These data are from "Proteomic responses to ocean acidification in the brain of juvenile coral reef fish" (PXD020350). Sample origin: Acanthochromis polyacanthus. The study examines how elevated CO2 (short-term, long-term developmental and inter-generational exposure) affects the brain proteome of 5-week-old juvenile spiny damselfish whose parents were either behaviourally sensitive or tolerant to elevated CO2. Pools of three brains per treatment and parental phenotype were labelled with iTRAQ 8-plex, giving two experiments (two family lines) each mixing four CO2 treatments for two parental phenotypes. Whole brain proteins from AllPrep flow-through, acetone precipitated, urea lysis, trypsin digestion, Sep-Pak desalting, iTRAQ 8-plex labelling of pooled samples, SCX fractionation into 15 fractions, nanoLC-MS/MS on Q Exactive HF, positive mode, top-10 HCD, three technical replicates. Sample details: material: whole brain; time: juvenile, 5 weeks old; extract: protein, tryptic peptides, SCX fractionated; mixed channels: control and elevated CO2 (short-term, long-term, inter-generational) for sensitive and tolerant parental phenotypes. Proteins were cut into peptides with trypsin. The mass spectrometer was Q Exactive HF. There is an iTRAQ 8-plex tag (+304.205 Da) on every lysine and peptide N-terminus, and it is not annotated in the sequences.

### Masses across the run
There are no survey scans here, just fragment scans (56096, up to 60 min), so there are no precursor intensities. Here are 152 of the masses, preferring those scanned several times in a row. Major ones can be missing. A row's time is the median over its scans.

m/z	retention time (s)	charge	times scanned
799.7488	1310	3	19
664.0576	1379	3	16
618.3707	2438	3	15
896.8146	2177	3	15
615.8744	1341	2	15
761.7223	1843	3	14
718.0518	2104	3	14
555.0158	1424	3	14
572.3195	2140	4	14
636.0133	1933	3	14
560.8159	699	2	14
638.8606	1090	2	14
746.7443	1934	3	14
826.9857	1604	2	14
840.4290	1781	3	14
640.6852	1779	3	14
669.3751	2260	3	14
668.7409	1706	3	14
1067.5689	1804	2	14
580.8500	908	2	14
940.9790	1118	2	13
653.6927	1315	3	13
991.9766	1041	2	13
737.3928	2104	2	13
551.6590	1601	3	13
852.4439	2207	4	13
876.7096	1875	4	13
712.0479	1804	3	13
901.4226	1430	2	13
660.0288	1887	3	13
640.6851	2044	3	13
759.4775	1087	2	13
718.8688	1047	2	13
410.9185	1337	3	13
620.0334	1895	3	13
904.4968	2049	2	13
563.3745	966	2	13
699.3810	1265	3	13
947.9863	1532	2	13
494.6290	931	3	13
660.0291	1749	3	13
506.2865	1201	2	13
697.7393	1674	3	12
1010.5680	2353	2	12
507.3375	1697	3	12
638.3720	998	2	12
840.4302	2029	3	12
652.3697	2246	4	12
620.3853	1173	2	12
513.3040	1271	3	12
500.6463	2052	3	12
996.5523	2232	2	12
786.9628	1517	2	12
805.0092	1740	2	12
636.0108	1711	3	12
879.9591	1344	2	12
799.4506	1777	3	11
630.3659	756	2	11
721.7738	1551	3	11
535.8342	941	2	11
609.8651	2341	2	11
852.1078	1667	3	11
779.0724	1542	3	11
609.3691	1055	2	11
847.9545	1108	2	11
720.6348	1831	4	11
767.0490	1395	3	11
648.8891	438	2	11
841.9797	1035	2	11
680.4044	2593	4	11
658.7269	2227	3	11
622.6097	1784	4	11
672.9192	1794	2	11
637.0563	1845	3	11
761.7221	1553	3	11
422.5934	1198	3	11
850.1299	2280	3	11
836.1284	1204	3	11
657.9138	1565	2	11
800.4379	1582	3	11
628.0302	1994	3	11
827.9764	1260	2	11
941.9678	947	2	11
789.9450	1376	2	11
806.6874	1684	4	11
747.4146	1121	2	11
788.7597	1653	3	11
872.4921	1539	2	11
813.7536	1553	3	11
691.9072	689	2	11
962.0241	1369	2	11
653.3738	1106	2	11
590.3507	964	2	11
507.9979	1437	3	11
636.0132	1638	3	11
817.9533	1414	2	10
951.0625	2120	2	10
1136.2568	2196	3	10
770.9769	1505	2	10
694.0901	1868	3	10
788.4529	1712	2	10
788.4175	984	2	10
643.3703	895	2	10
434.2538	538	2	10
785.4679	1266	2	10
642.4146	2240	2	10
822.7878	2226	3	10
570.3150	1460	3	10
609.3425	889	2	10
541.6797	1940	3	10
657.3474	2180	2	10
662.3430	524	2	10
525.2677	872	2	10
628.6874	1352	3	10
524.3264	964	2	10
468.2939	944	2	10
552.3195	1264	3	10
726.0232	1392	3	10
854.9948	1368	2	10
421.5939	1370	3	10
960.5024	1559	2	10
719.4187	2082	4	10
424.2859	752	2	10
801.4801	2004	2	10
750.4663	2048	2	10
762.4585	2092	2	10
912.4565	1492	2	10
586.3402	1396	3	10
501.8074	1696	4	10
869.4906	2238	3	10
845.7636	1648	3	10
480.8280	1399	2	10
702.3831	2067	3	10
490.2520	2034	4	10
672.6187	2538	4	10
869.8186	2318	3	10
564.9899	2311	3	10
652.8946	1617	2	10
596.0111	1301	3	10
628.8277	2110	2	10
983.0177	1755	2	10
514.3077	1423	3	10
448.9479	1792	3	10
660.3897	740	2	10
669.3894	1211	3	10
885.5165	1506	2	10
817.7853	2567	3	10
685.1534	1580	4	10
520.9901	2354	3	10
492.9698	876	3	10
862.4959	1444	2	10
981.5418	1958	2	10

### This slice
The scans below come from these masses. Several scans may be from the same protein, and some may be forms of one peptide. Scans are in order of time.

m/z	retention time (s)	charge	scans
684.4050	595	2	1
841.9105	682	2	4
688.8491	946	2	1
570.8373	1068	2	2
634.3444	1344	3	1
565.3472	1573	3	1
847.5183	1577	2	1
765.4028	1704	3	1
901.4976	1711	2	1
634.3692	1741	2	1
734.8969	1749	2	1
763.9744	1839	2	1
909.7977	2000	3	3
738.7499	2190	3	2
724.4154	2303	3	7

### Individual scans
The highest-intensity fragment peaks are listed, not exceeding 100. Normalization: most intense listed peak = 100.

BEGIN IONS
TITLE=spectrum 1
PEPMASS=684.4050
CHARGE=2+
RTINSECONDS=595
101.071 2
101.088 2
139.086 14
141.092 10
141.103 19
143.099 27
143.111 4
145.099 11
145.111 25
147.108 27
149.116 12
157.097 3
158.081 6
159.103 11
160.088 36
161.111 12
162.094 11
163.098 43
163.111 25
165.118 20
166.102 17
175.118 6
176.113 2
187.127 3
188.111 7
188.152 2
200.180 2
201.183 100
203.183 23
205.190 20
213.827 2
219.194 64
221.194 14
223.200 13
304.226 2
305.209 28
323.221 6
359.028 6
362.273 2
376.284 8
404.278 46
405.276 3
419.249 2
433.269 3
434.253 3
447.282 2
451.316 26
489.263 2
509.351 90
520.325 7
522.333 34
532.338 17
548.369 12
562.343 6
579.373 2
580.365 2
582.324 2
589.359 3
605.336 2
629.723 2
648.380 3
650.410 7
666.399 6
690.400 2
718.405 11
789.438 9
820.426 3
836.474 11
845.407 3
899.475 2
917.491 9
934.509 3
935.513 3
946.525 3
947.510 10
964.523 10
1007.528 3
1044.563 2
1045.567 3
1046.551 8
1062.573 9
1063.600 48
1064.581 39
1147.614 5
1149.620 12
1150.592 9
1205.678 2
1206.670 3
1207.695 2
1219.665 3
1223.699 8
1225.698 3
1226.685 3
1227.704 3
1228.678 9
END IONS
Ion assignments: 451.32 -> y1 | 579.37 -> y2 | 650.41 -> y3 | 836.47 -> y5 | 964.52 -> y6 | 404.28 -> b1 | 532.34 -> b2 | 589.36 -> b3 | 718.41 -> b4 | 789.44 -> b5 | 917.49 -> b6 | 562.34 -> y2-17 | 946.53 -> y6-18 | 947.51 -> y6-17 | 376.28 -> a1 | 101.07 -> Imm-Q | 305.21 -> cleaved tag
Call: VQGEAQK
Est. probability: 99%

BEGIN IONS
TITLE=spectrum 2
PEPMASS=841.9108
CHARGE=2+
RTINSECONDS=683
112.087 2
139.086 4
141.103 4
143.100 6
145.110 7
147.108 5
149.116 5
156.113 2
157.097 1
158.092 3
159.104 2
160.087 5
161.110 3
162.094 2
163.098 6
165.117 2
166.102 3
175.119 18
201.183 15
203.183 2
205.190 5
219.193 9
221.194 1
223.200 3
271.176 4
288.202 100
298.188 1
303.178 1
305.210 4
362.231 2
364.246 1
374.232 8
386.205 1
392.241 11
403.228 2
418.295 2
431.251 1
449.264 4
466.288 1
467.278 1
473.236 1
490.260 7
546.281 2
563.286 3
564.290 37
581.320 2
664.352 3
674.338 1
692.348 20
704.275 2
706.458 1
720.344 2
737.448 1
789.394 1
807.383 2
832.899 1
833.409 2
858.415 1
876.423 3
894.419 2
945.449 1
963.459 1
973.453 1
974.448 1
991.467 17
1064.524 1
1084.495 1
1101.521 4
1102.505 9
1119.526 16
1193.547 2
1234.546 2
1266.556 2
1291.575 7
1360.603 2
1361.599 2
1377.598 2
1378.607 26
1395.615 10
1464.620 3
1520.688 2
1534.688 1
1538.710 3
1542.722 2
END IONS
Ion assignments: 175.12 -> y1 | 288.20 -> y2 | 403.23 -> y3 | 490.26 -> y4 | 720.34 -> y6 | 807.38 -> y7 | 894.42 -> y8 | 991.47 -> y9 | 1119.53 -> y10 | 1234.55 -> y11 | 1291.58 -> y12 | 392.24 -> b1 | 449.26 -> b2 | 564.29 -> b3 | 692.35 -> b4 | 789.39 -> b5 | 876.42 -> b6 | 963.46 -> b7 | 1064.52 -> b8 | 1193.55 -> b9 | 1395.62 -> b11 | 158.09 -> y1-17 | 271.18 -> y2-17 | 386.21 -> y3-17 | 473.24 -> y4-17 | 973.45 -> y9-18 | 974.45 -> y9-17 | 1101.52 -> y10-18 | 1102.51 -> y10-17 | 431.25 -> b2-18 | 546.28 -> b3-18 | 674.34 -> b4-18 | 858.42 -> b6-18 | 945.45 -> b7-18 | 1377.60 -> b11-18 | 1378.61 -> b11-17 | 364.25 -> a1 | 664.35 -> a4 | 832.90 -> parent-18^2 | 833.41 -> parent-17^2 | 112.09 -> Imm-R-17 | 305.21 -> cleaved tag
Call: SGDQPSSTESDLR
Est. probability: 99%

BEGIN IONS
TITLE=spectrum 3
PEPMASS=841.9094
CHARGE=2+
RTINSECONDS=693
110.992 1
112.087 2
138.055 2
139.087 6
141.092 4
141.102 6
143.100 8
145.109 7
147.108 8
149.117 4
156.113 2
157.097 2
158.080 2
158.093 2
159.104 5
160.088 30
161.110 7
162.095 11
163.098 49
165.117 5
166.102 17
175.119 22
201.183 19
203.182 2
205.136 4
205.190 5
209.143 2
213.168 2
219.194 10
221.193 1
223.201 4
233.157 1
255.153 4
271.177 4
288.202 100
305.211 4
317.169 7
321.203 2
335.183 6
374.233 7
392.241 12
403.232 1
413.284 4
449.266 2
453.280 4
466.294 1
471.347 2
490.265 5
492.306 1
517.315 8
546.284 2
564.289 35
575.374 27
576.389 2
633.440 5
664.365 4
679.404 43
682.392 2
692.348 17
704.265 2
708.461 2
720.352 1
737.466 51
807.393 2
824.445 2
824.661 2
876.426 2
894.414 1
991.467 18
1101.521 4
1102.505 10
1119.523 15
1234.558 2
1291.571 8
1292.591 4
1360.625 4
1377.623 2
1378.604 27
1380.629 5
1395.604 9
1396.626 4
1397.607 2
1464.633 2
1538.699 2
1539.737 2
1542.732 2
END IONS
The same precursor as scan 2 and at about the same time. Shared peaks include scan 2's y4, y6, y7, y8, y9, y10, y11 and y12.
Ion assignments: 175.12 -> y1 | 288.20 -> y2 | 403.23 -> y3 | 490.27 -> y4 | 720.35 -> y6 | 807.39 -> y7 | 894.41 -> y8 | 991.47 -> y9 | 1119.52 -> y10 | 1234.56 -> y11 | 1291.57 -> y12 | 392.24 -> b1 | 449.27 -> b2 | 564.29 -> b3 | 692.35 -> b4 | 876.43 -> b6 | 1395.60 -> b11 | 158.09 -> y1-17 | 271.18 -> y2-17 | 1101.52 -> y10-18 | 1102.51 -> y10-17 | 546.28 -> b3-18 | 1377.62 -> b11-18 | 1378.60 -> b11-17 | 112.09 -> Imm-R-17 | 305.21 -> cleaved tag
Call: SGDQPSSTESDLR
Est. probability: 99%

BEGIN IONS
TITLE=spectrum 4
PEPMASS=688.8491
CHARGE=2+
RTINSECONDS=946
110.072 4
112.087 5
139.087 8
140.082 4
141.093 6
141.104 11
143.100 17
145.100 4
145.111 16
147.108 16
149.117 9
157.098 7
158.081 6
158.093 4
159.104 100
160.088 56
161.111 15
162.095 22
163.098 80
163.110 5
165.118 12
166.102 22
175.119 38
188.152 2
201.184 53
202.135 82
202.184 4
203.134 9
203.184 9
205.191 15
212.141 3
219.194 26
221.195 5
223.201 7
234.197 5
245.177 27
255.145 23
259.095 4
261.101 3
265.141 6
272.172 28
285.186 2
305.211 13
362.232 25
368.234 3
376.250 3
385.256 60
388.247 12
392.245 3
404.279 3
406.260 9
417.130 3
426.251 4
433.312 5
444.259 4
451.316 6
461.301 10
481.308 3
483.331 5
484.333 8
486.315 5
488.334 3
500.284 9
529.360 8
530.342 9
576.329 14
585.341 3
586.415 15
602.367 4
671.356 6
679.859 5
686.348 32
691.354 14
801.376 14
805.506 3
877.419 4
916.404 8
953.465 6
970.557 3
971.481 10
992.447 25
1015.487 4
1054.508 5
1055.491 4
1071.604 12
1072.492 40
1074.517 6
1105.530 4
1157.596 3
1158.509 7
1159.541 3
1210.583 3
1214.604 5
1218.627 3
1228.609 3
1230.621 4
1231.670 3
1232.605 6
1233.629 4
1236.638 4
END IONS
Ion assignments: 175.12 -> y1 | 272.17 -> y2 | 385.26 -> y3 | 500.28 -> y4 | 686.35 -> y6 | 801.38 -> y7 | 916.40 -> y8 | 362.23 -> b1 | 461.30 -> b2 | 576.33 -> b3 | 691.35 -> b4 | 877.42 -> b6 | 992.45 -> b7 | 1105.53 -> b8 | 158.09 -> y1-17 | 255.15 -> y2-17 | 368.23 -> y3-17 | 433.31 -> a2 | 112.09 -> Imm-R-17 | 305.21 -> cleaved tag
Call: GVDDGEDIPR
Est. probability: 99%

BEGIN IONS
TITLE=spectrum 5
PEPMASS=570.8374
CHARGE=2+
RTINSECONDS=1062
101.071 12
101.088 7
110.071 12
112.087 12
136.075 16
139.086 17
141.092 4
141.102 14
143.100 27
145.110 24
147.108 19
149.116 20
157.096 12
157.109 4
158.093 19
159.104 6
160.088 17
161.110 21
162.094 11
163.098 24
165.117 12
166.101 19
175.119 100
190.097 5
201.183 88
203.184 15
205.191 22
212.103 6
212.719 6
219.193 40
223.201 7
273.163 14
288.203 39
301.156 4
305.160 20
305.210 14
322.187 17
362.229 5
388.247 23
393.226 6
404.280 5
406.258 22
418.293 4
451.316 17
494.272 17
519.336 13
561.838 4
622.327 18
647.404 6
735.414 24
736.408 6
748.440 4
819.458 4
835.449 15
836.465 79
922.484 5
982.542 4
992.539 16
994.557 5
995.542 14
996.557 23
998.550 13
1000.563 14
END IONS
Ion assignments: 175.12 -> y1 | 322.19 -> y2 | 393.23 -> y3 | 494.27 -> y4 | 622.33 -> y5 | 735.41 -> y6 | 406.26 -> b1 | 519.34 -> b2 | 647.40 -> b3 | 748.44 -> b4 | 157.11 -> y1-18 | 158.09 -> y1-17 | 305.16 -> y2-17 | 561.84 -> parent-18^2 | 101.07 -> Imm-Q | 112.09 -> Imm-R-17 | 305.21 -> cleaved tag
Call: TIQTAFR
Est. probability: 99%

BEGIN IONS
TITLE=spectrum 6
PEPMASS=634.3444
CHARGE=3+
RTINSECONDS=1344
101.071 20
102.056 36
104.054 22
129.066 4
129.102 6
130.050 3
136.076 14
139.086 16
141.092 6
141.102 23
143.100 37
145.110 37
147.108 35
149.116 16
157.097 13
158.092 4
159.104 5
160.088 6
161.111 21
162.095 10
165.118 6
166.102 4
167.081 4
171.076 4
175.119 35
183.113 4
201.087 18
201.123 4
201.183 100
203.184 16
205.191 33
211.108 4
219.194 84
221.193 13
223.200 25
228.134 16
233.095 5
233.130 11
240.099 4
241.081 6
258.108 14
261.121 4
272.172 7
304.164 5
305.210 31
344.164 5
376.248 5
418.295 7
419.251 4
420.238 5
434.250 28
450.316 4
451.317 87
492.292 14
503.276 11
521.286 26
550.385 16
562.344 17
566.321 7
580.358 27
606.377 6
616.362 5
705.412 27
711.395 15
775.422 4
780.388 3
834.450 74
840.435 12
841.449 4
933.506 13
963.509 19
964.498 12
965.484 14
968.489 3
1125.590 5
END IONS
Ion assignments: 451.32 -> y1 | 580.36 -> y2 | 711.40 -> y3 | 840.44 -> y4 | 968.49 -> y5 | 434.25 -> b1 | 521.29 -> b2 | 705.41 -> b4 | 834.45 -> b5 | 933.51 -> b6 | 562.34 -> y2-18 | 503.28 -> b2-18 | 616.36 -> b3-18 | 606.38 -> a3 | 101.07 -> Imm-Q | 102.06 -> Imm-E | 104.05 -> Imm-M | 305.21 -> cleaved tag
Call: ESIAEVQEMEK
Est. probability: 99%

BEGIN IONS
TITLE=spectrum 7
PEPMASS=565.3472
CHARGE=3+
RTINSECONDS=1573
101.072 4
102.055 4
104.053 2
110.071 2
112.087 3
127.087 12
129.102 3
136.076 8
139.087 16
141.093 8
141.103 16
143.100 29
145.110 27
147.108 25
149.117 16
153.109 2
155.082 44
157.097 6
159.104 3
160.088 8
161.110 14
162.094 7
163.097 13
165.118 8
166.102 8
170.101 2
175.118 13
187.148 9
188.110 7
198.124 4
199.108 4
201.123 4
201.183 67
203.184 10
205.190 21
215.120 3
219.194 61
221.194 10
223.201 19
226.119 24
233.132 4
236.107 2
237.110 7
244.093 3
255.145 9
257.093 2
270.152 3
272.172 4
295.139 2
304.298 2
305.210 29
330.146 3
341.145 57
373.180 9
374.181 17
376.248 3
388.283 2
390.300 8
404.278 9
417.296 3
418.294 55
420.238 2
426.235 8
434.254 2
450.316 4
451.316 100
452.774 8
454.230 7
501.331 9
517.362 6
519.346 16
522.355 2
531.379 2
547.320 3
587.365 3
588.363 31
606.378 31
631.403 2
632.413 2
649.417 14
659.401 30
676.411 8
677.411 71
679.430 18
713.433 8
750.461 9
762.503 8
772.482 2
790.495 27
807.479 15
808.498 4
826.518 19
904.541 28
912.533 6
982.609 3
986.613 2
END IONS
Ion assignments: 451.32 -> y1 | 679.43 -> y3 | 750.46 -> y4 | 807.48 -> y5 | 904.54 -> y6 | 452.77 -> y6^2 | 418.29 -> b1 | 519.35 -> b2 | 606.38 -> b3 | 677.41 -> b4 | 790.50 -> b5 | 501.33 -> b2-18 | 588.36 -> b3-18 | 659.40 -> b4-18 | 772.48 -> b5-18 | 390.30 -> a1 | 649.42 -> a4 | 762.50 -> a5 | 226.12 -> int PGA | 244.09 -> int GAD | 341.15 -> int PGAD | 454.23 -> int PGADI | 305.21 -> cleaved tag
Call: LTSAIPGADIK
Est. probability: 99%

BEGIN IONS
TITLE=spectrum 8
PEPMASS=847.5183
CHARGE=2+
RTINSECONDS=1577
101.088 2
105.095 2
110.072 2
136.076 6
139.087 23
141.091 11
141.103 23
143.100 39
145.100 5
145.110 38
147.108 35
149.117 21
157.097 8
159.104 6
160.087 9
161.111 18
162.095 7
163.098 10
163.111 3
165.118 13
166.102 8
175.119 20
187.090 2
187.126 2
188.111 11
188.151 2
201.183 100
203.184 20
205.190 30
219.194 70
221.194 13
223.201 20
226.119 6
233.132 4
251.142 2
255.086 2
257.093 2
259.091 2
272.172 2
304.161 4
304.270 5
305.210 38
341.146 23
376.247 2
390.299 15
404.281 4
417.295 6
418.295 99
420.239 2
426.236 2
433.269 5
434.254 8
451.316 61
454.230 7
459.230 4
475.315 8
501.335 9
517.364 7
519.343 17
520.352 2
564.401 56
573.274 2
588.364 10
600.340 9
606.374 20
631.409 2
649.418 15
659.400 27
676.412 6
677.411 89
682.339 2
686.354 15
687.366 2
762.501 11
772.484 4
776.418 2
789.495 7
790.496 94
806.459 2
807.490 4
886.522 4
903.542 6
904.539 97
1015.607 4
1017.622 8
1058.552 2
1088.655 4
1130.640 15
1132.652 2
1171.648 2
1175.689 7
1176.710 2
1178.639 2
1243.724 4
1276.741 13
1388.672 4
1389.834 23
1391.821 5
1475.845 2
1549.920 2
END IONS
The same neutral mass as scan 7, in a different charge state and at about the same time. The peaks in common include that scan's b1, b2, b3, b4, b5, y1, y5 and y6.
Ion assignments: 451.32 -> y1 | 564.40 -> y2 | 807.49 -> y5 | 904.54 -> y6 | 1017.62 -> y7 | 1088.66 -> y8 | 1175.69 -> y9 | 1276.74 -> y10 | 418.30 -> b1 | 519.34 -> b2 | 606.37 -> b3 | 677.41 -> b4 | 790.50 -> b5 | 1015.61 -> b8 | 1130.64 -> b9 | 1243.72 -> b10 | 886.52 -> y6-18 | 501.34 -> b2-18 | 588.36 -> b3-18 | 659.40 -> b4-18 | 772.48 -> b5-18 | 390.30 -> a1 | 649.42 -> a4 | 762.50 -> a5 | 226.12 -> int PGA | 341.15 -> int PGAD | 454.23 -> int PGADI | 305.21 -> cleaved tag
Call: LTSAIPGADIK
Est. probability: 99%

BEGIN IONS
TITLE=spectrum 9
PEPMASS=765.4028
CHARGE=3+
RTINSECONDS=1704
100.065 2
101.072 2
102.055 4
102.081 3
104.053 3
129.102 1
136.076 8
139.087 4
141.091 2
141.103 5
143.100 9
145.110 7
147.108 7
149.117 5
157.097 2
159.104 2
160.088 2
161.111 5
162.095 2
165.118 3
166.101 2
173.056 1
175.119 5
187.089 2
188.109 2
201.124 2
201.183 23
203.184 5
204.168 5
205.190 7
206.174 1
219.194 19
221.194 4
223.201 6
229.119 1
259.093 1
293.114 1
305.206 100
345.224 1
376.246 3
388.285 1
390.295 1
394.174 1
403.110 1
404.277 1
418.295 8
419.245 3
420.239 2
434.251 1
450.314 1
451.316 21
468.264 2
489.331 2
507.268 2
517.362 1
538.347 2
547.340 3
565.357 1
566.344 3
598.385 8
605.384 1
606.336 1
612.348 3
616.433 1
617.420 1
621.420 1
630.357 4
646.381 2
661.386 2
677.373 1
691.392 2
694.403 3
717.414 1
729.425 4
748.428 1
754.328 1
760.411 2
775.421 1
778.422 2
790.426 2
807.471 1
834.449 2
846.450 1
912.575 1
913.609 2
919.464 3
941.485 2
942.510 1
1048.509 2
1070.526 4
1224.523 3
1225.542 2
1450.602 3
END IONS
Ion assignments: 451.32 -> y1 | 566.34 -> y2 | 694.40 -> y3 | 612.35 -> y8^2 | 376.25 -> b1 | 489.33 -> b2 | 691.39 -> b4 | 778.42 -> b5 | 941.49 -> b6 | 1070.53 -> b7 | 677.37 -> y3-17 | 760.41 -> b5-18 | 101.07 -> Imm-Q | 102.06 -> Imm-E | 136.08 -> Imm-Y
Call: ALSDSYELSTDLQDK at M+1
Est. probability: 90%

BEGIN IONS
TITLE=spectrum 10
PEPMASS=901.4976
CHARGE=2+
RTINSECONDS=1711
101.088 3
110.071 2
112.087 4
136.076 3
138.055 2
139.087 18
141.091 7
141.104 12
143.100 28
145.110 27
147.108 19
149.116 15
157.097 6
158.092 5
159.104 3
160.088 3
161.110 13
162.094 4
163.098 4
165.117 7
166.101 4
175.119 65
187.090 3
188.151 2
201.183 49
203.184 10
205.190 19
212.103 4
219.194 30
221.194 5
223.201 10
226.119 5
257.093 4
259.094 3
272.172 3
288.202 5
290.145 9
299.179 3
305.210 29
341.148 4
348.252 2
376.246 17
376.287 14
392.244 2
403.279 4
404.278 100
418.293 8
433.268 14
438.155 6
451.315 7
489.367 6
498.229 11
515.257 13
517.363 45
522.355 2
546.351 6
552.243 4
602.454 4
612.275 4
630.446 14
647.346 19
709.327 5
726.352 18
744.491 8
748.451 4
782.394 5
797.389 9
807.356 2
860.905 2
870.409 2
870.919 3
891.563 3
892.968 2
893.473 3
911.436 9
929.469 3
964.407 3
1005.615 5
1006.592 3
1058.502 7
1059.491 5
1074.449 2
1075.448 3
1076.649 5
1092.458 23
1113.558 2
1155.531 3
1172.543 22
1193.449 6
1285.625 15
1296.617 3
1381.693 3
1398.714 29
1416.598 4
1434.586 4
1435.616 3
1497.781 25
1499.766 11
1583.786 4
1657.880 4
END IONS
Ion assignments: 175.12 -> y1 | 290.15 -> y2 | 515.26 -> y4 | 726.35 -> y6 | 797.39 -> y7 | 911.44 -> y8 | 1058.50 -> y9 | 1172.54 -> y10 | 1285.63 -> y11 | 1398.71 -> y12 | 404.28 -> b1 | 517.36 -> b2 | 630.45 -> b3 | 744.49 -> b4 | 891.56 -> b5 | 1076.65 -> b7 | 158.09 -> y1-17 | 498.23 -> y4-17 | 612.28 -> y5-17 | 709.33 -> y6-17 | 1381.69 -> y12-17 | 376.29 -> a1 | 489.37 -> a2 | 602.45 -> a3 | 212.10 -> int PN | 226.12 -> int PQ | 341.15 -> int PQD | 552.24 -> int PNPQD | 112.09 -> Imm-R-17 | 305.21 -> cleaved tag
Call: VLINFNAPNPQDR
Est. probability: 99%

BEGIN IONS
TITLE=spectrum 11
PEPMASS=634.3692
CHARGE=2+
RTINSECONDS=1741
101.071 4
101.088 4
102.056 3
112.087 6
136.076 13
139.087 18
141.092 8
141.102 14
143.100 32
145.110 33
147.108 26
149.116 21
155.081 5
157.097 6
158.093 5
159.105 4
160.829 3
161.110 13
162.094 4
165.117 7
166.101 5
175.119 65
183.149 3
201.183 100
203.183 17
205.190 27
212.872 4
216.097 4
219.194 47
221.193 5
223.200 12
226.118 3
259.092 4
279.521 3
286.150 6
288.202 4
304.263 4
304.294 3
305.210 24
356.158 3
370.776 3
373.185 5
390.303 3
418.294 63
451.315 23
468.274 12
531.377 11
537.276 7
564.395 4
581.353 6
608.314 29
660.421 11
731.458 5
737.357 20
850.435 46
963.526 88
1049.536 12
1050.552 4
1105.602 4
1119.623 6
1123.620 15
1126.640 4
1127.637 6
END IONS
Ion assignments: 175.12 -> y1 | 537.28 -> y4 | 608.31 -> y5 | 737.36 -> y6 | 850.44 -> y7 | 418.29 -> b1 | 531.38 -> b2 | 660.42 -> b3 | 731.46 -> b4 | 158.09 -> y1-17 | 286.15 -> y2-17 | 373.19 -> y3-17 | 390.30 -> a1 | 101.07 -> Imm-Q | 102.06 -> Imm-E | 112.09 -> Imm-R-17 | 305.21 -> cleaved tag
Call: LIEAFSQR
Est. probability: 99%

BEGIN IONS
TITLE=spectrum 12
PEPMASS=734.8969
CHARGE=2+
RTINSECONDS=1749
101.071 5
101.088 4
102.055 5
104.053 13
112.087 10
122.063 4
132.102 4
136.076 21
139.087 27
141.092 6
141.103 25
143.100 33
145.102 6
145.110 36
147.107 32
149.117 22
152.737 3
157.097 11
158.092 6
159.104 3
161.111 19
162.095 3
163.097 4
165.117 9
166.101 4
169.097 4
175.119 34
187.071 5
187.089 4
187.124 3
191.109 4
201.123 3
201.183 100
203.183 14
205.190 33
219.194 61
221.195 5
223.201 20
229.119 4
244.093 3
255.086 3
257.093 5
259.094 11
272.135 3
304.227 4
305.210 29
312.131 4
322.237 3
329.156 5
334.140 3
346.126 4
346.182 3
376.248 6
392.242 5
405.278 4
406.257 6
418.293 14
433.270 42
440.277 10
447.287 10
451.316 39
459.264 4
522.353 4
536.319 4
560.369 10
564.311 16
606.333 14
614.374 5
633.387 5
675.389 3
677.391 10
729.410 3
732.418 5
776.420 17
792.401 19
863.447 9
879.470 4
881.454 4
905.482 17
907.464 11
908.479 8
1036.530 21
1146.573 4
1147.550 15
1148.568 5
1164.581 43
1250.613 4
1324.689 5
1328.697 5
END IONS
Ion assignments: 175.12 -> y1 | 346.18 -> y3 | 459.26 -> y4 | 606.33 -> y5 | 792.40 -> y7 | 905.48 -> y8 | 1036.53 -> y9 | 433.27 -> b1 | 564.31 -> b2 | 677.39 -> b3 | 863.45 -> b5 | 158.09 -> y1-17 | 272.14 -> y2-17 | 329.16 -> y3-17 | 405.28 -> a1 | 536.32 -> a2 | 334.14 -> int GEF | 101.07 -> Imm-Q | 102.06 -> Imm-E | 104.05 -> Imm-M | 112.09 -> Imm-R-17 | 305.21 -> cleaved tag
Call: QMIGEFLGNR
Est. probability: 99%

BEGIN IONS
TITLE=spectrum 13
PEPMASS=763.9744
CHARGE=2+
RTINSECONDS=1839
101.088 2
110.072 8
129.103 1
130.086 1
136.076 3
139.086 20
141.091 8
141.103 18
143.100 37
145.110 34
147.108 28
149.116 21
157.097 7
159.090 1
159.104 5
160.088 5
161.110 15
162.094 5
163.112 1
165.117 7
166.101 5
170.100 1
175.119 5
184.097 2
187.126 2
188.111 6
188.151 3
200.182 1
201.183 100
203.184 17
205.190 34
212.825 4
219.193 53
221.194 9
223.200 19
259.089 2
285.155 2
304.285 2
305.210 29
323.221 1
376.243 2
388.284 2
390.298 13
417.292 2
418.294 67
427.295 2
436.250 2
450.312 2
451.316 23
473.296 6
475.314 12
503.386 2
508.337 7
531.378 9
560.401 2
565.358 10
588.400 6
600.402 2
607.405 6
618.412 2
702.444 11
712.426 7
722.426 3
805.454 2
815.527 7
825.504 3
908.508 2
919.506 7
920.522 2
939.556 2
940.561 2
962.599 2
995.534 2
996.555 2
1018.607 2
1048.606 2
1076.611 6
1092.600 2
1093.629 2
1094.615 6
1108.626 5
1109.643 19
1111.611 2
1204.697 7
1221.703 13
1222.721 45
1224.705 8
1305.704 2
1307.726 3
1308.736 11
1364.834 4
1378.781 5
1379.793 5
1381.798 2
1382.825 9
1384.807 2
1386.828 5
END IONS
Ion assignments: 451.32 -> y1 | 565.36 -> y2 | 712.43 -> y3 | 825.50 -> y4 | 939.56 -> y5 | 1109.64 -> y7 | 418.29 -> b1 | 475.31 -> b2 | 588.40 -> b3 | 702.44 -> b4 | 815.53 -> b5 | 962.60 -> b6 | 390.30 -> a1 | 560.40 -> a3 | 305.21 -> cleaved tag | 940.56 -> y5 isotope
Call: IGLNLFNK
Est. probability: 99%

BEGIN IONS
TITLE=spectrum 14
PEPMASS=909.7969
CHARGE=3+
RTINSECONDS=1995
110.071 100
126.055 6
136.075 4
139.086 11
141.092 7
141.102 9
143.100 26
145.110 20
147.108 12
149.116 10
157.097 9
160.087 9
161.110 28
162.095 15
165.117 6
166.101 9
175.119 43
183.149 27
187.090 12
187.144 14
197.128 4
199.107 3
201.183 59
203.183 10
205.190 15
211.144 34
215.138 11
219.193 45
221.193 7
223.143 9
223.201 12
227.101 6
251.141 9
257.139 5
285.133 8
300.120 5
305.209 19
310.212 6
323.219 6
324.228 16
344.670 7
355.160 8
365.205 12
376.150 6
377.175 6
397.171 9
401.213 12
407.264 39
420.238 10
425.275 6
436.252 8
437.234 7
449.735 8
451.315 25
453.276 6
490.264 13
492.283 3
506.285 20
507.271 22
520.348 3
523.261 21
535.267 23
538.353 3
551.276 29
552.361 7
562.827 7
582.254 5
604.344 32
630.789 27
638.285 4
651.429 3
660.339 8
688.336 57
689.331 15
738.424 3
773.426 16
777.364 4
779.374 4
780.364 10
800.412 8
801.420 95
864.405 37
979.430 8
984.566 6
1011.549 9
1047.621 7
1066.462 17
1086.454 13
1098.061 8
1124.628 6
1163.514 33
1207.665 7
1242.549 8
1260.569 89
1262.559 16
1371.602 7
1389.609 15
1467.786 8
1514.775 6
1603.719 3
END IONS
Ion assignments: 175.12 -> y1 | 377.18 -> y3 | 490.26 -> y4 | 777.36 -> y7 | 864.41 -> y8 | 979.43 -> y9 | 1066.46 -> y10 | 1163.51 -> y11 | 582.25 -> y11^2 | 1260.57 -> y12 | 630.79 -> y12^2 | 1389.61 -> y13 | 1603.72 -> y15 | 436.25 -> b1 | 551.28 -> b2 | 688.34 -> b3 | 344.67 -> b3^2 | 801.42 -> b4 | 401.21 -> b4^2 | 449.74 -> b5^2 | 1011.55 -> b6 | 506.29 -> b6^2 | 1124.63 -> b7 | 562.83 -> b7^2 | 1242.55 -> y12-18 | 1371.60 -> y13-18 | 1207.67 -> b8-18 | 604.34 -> b8-18^2 | 660.34 -> a3 | 773.43 -> a4 | 183.15 -> int LP-28 | 187.14 -> int LT-28 | 197.13 -> int LT-18 | 199.11 -> int EP-28 | 211.14 -> int LP | 215.14 -> int LT | 227.10 -> int EP | 300.12 -> int PSD | 324.23 -> int LPL | 397.17 -> int PPSD | 425.28 -> int PLLT | 110.07 -> Imm-H | 305.21 -> cleaved tag
Call: MDHLPLLTIEPPSDSSAELSDR
Est. probability: 99%

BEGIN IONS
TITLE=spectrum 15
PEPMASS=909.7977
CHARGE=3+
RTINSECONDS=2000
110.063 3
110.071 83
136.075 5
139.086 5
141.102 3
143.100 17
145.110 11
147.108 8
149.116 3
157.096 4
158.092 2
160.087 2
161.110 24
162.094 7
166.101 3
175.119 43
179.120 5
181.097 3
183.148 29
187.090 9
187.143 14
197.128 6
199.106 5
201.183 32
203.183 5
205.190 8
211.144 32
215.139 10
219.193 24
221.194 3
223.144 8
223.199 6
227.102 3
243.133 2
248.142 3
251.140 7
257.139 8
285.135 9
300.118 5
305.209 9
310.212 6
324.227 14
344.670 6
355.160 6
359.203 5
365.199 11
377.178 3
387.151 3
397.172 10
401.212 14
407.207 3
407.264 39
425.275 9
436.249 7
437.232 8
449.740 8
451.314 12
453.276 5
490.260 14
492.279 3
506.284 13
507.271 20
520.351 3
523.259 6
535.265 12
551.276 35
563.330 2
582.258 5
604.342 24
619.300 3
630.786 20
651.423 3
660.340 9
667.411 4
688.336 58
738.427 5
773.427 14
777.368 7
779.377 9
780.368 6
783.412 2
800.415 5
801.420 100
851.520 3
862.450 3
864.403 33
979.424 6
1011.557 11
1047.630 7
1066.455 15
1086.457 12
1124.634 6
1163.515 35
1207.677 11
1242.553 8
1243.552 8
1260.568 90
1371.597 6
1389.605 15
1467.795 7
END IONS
Same precursor as scan 14 and at about the same time. Shared peaks include scan 14's y8, y9, y10, y11, y11^2, y12, y12^2 and y13.
Ion assignments: 175.12 -> y1 | 377.18 -> y3 | 490.26 -> y4 | 619.30 -> y5 | 777.37 -> y7 | 864.40 -> y8 | 979.42 -> y9 | 1066.46 -> y10 | 1163.52 -> y11 | 582.26 -> y11^2 | 1260.57 -> y12 | 630.79 -> y12^2 | 1389.61 -> y13 | 436.25 -> b1 | 551.28 -> b2 | 688.34 -> b3 | 344.67 -> b3^2 | 801.42 -> b4 | 401.21 -> b4^2 | 449.74 -> b5^2 | 1011.56 -> b6 | 506.28 -> b6^2 | 1124.63 -> b7 | 1467.80 -> b10 | 158.09 -> y1-17 | 1242.55 -> y12-18 | 1243.55 -> y12-17 | 1371.60 -> y13-18 | 783.41 -> b4-18 | 1207.68 -> b8-18 | 604.34 -> b8-18^2 | 660.34 -> a3 | 773.43 -> a4 | 183.15 -> int LP-28 | 187.14 -> int LT-28 | 197.13 -> int LT-18 | 199.11 -> int EP-28 | 211.14 -> int LP | 215.14 -> int LT | 227.10 -> int EP | 243.13 -> int IE | 300.12 -> int PSD | 324.23 -> int LPL | 387.15 -> int PSDS | 397.17 -> int PPSD | 425.28 -> int PLLT | 110.07 -> Imm-H | 305.21 -> cleaved tag
Call: MDHLPLLTIEPPSDSSAELSDR
Est. probability: 99%

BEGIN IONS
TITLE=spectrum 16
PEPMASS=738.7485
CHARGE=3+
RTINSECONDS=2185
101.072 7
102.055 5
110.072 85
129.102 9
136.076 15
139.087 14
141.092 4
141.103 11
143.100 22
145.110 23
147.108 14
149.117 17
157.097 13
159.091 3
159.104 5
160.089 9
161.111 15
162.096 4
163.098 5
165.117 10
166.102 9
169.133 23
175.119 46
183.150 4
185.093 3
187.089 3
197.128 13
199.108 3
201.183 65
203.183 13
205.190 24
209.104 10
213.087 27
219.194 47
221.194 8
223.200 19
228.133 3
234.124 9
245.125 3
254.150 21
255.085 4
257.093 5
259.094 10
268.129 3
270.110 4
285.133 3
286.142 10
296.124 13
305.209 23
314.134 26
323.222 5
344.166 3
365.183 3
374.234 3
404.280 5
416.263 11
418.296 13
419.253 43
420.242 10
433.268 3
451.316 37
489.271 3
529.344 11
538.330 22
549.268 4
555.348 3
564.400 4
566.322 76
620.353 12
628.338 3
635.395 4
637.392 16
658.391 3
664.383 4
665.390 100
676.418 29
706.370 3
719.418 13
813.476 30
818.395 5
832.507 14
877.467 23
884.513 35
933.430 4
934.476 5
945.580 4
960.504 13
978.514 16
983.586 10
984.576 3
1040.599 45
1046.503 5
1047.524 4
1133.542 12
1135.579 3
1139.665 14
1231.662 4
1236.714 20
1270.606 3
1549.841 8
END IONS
Ion assignments: 175.12 -> y1 | 416.26 -> y3 | 529.34 -> y4 | 676.42 -> y5 | 813.48 -> y6 | 884.51 -> y7 | 983.59 -> y8 | 1040.60 -> y9 | 1139.67 -> y10 | 1236.71 -> y11 | 1549.84 -> y14 | 419.25 -> b1 | 566.32 -> b2 | 665.39 -> b3 | 877.47 -> b5 | 978.51 -> b6 | 1231.66 -> b9 | 960.50 -> b6-18 | 538.33 -> a2 | 637.39 -> a3 | 129.10 -> int VG-28 | 157.10 -> int VG | 169.13 -> int VP-28 | 185.09 -> int PD-28 | 197.13 -> int VP | 199.11 -> int TP | 209.10 -> int AH | 213.09 -> int PD | 228.13 -> int GVA | 254.15 -> int PVG | 285.13 -> int HF | 296.12 -> int PDT-18 | 314.13 -> int PDT | 101.07 -> Imm-Q | 110.07 -> Imm-H | 305.21 -> cleaved tag
Call: NFVPDTPVGVAHFLLQR
Est. probability: 99%

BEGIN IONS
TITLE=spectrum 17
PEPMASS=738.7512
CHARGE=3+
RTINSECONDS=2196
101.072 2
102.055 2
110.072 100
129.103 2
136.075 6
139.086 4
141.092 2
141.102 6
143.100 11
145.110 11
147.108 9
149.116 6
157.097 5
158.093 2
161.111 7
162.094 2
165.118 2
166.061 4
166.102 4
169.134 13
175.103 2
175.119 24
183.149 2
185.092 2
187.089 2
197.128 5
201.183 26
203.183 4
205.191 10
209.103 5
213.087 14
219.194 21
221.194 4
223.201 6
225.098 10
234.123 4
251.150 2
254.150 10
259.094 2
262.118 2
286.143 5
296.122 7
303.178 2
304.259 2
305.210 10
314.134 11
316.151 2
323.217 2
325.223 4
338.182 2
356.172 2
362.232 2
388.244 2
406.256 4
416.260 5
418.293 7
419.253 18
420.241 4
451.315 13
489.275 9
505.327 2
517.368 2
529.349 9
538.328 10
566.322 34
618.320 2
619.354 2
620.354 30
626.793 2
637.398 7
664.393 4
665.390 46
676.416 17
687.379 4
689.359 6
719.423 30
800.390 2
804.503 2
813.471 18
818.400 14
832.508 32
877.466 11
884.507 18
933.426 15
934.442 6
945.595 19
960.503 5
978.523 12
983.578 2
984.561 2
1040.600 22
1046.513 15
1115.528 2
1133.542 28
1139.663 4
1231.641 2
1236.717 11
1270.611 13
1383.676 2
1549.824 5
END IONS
Same precursor as scan 16 and at about the same time. Recurring here: scan 16's y5, y6, y7, y8, y9, y10, y11 and y14.
Ion assignments: 175.12 -> y1 | 303.18 -> y2 | 416.26 -> y3 | 529.35 -> y4 | 676.42 -> y5 | 813.47 -> y6 | 884.51 -> y7 | 983.58 -> y8 | 1040.60 -> y9 | 1139.66 -> y10 | 1236.72 -> y11 | 1549.82 -> y14 | 419.25 -> b1 | 566.32 -> b2 | 665.39 -> b3 | 877.47 -> b5 | 978.52 -> b6 | 1231.64 -> b9 | 158.09 -> y1-17 | 960.50 -> b6-18 | 538.33 -> a2 | 637.40 -> a3 | 129.10 -> int VG-28 | 157.10 -> int VG | 169.13 -> int VP-28 | 185.09 -> int PD-28 | 197.13 -> int VP | 209.10 -> int AH | 213.09 -> int PD | 254.15 -> int PVG | 296.12 -> int PDT-18 | 314.13 -> int PDT | 356.17 -> int AHF | 101.07 -> Imm-Q | 110.07 -> Imm-H | 305.21 -> cleaved tag
Call: NFVPDTPVGVAHFLLQR
Est. probability: 99%

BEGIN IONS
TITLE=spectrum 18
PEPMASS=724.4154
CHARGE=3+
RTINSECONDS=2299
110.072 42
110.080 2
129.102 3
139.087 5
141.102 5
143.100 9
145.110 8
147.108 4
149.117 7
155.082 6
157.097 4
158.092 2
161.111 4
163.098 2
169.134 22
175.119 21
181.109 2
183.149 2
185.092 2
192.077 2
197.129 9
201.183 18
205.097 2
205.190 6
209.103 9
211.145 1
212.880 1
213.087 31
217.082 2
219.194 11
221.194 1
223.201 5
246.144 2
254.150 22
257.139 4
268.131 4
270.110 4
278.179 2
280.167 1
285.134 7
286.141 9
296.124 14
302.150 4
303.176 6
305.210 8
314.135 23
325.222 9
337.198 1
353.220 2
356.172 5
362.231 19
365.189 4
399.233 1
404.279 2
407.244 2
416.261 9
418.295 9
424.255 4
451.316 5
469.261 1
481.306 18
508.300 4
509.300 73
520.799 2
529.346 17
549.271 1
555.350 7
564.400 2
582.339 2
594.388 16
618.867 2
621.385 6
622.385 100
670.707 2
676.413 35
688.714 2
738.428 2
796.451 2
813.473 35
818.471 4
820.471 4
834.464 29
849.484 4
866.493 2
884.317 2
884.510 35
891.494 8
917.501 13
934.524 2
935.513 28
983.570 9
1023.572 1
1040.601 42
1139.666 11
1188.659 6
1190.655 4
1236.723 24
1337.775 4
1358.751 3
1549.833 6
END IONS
Ion assignments: 175.12 -> y1 | 303.18 -> y2 | 416.26 -> y3 | 529.35 -> y4 | 676.41 -> y5 | 813.47 -> y6 | 407.24 -> y6^2 | 884.51 -> y7 | 983.57 -> y8 | 1040.60 -> y9 | 520.80 -> y9^2 | 1139.67 -> y10 | 1236.72 -> y11 | 618.87 -> y11^2 | 1337.78 -> y12 | 1549.83 -> y14 | 362.23 -> b1 | 509.30 -> b2 | 622.39 -> b3 | 834.46 -> b5 | 935.51 -> b6 | 1188.66 -> b9 | 1358.75 -> b11 | 158.09 -> y1-17 | 399.23 -> y3-17 | 796.45 -> y6-17 | 1023.57 -> y9-17 | 917.50 -> b6-18 | 481.31 -> a2 | 594.39 -> a3 | 129.10 -> int VG-28 | 157.10 -> int VG | 169.13 -> int PV-28 | 181.11 -> int AH-28 | 183.15 -> int IP-28 | 185.09 -> int PD-28 | 197.13 -> int PV | 209.10 -> int AH | 211.15 -> int IP | 213.09 -> int PD | 217.08 -> int DT | 254.15 -> int PVG | 257.14 -> int HF-28 | 285.13 -> int HF | 296.12 -> int PDT-18 | 314.14 -> int PDT | 353.22 -> int PVGV | 356.17 -> int AHF | 424.26 -> int PVGVA | 110.07 -> Imm-H | 305.21 -> cleaved tag
Call: GFIPDTPVGVAHFLLQR
Est. probability: 99%

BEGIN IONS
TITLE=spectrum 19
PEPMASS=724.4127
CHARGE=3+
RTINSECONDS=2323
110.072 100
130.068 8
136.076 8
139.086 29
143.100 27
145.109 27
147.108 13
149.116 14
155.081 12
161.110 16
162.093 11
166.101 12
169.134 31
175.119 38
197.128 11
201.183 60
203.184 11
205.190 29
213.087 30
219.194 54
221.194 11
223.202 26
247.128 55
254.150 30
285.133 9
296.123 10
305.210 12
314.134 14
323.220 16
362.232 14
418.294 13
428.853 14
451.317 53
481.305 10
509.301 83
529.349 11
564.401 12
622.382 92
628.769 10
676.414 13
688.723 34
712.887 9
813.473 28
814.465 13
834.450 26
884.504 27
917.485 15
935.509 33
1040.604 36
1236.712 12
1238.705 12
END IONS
The same precursor as scan 18 and at about the same time. Shared peaks include scan 18's b6, y1, y4, y5, y6, y7, y9 and y11.
Ion assignments: 175.12 -> y1 | 529.35 -> y4 | 676.41 -> y5 | 813.47 -> y6 | 884.50 -> y7 | 1040.60 -> y9 | 1236.71 -> y11 | 362.23 -> b1 | 509.30 -> b2 | 622.38 -> b3 | 834.45 -> b5 | 935.51 -> b6 | 917.49 -> b6-18 | 481.31 -> a2 | 169.13 -> int PV-28 | 197.13 -> int PV | 213.09 -> int PD | 254.15 -> int PVG | 285.13 -> int HF | 296.12 -> int PDT-18 | 314.13 -> int PDT | 110.07 -> Imm-H | 305.21 -> cleaved tag
Call: GFIPDTPVGVAHFLLQR
Est. probability: 99%

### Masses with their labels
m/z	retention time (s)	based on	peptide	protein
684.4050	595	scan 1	VQGEAQK	IQ motif and Sec7 domain ArfGEF 1 (A0A3Q1ETW9)
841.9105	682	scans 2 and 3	SGDQPSSTESDLR	IQ motif and Sec7 domain ArfGEF 1 (A0A3Q1ETW9)
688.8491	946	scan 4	GVDDGEDIPR	IQ motif and Sec7 domain ArfGEF 1 (A0A3Q1ETW9)
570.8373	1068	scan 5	TIQTAFR	IQ motif and Sec7 domain ArfGEF 1 (A0A3Q1ETW9)
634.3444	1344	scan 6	ESIAEVQEMEK	IQ motif and Sec7 domain ArfGEF 1 (A0A3Q1ETW9)
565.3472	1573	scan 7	LTSAIPGADIK	IQ motif and Sec7 domain ArfGEF 1 (A0A3Q1ETW9)
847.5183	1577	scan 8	LTSAIPGADIK	IQ motif and Sec7 domain ArfGEF 1 (A0A3Q1ETW9)
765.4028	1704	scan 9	ALSDSYELSTDLQDK at M+1	a variant or close relative of IQ motif and Sec7 domain ArfGEF 1 (A0A3Q1ETW9)
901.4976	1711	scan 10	VLINFNAPNPQDR	IQ motif and Sec7 domain ArfGEF 1 (A0A3Q1ETW9)
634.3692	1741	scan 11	LIEAFSQR	IQ motif and Sec7 domain ArfGEF 1 (A0A3Q1ETW9)
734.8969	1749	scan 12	QMIGEFLGNR	IQ motif and Sec7 domain ArfGEF 1 (A0A3Q1ETW9)
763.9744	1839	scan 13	IGLNLFNK	IQ motif and Sec7 domain ArfGEF 1 (A0A3Q1ETW9)
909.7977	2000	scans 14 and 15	MDHLPLLTIEPPSDSSAELSDR	IQ motif and Sec7 domain ArfGEF 1 (A0A3Q1ETW9)
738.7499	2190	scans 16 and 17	NFVPDTPVGVAHFLLQR	a variant or close relative of IQ motif and Sec7 domain ArfGEF 1 (A0A3Q1ETW9)
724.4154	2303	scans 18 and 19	GFIPDTPVGVAHFLLQR	IQ motif and Sec7 domain ArfGEF 1 (A0A3Q1ETW9)

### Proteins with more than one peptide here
- Scans 1, 2, 3, 4, 5, 6, 7, 8, 9, 10, 11, 12, 13, 14, 15, 16, 17, 18 and 19: 14 peptides of IQ motif and Sec7 domain ArfGEF 1 (A0A3Q1ETW9) or of its close relatives.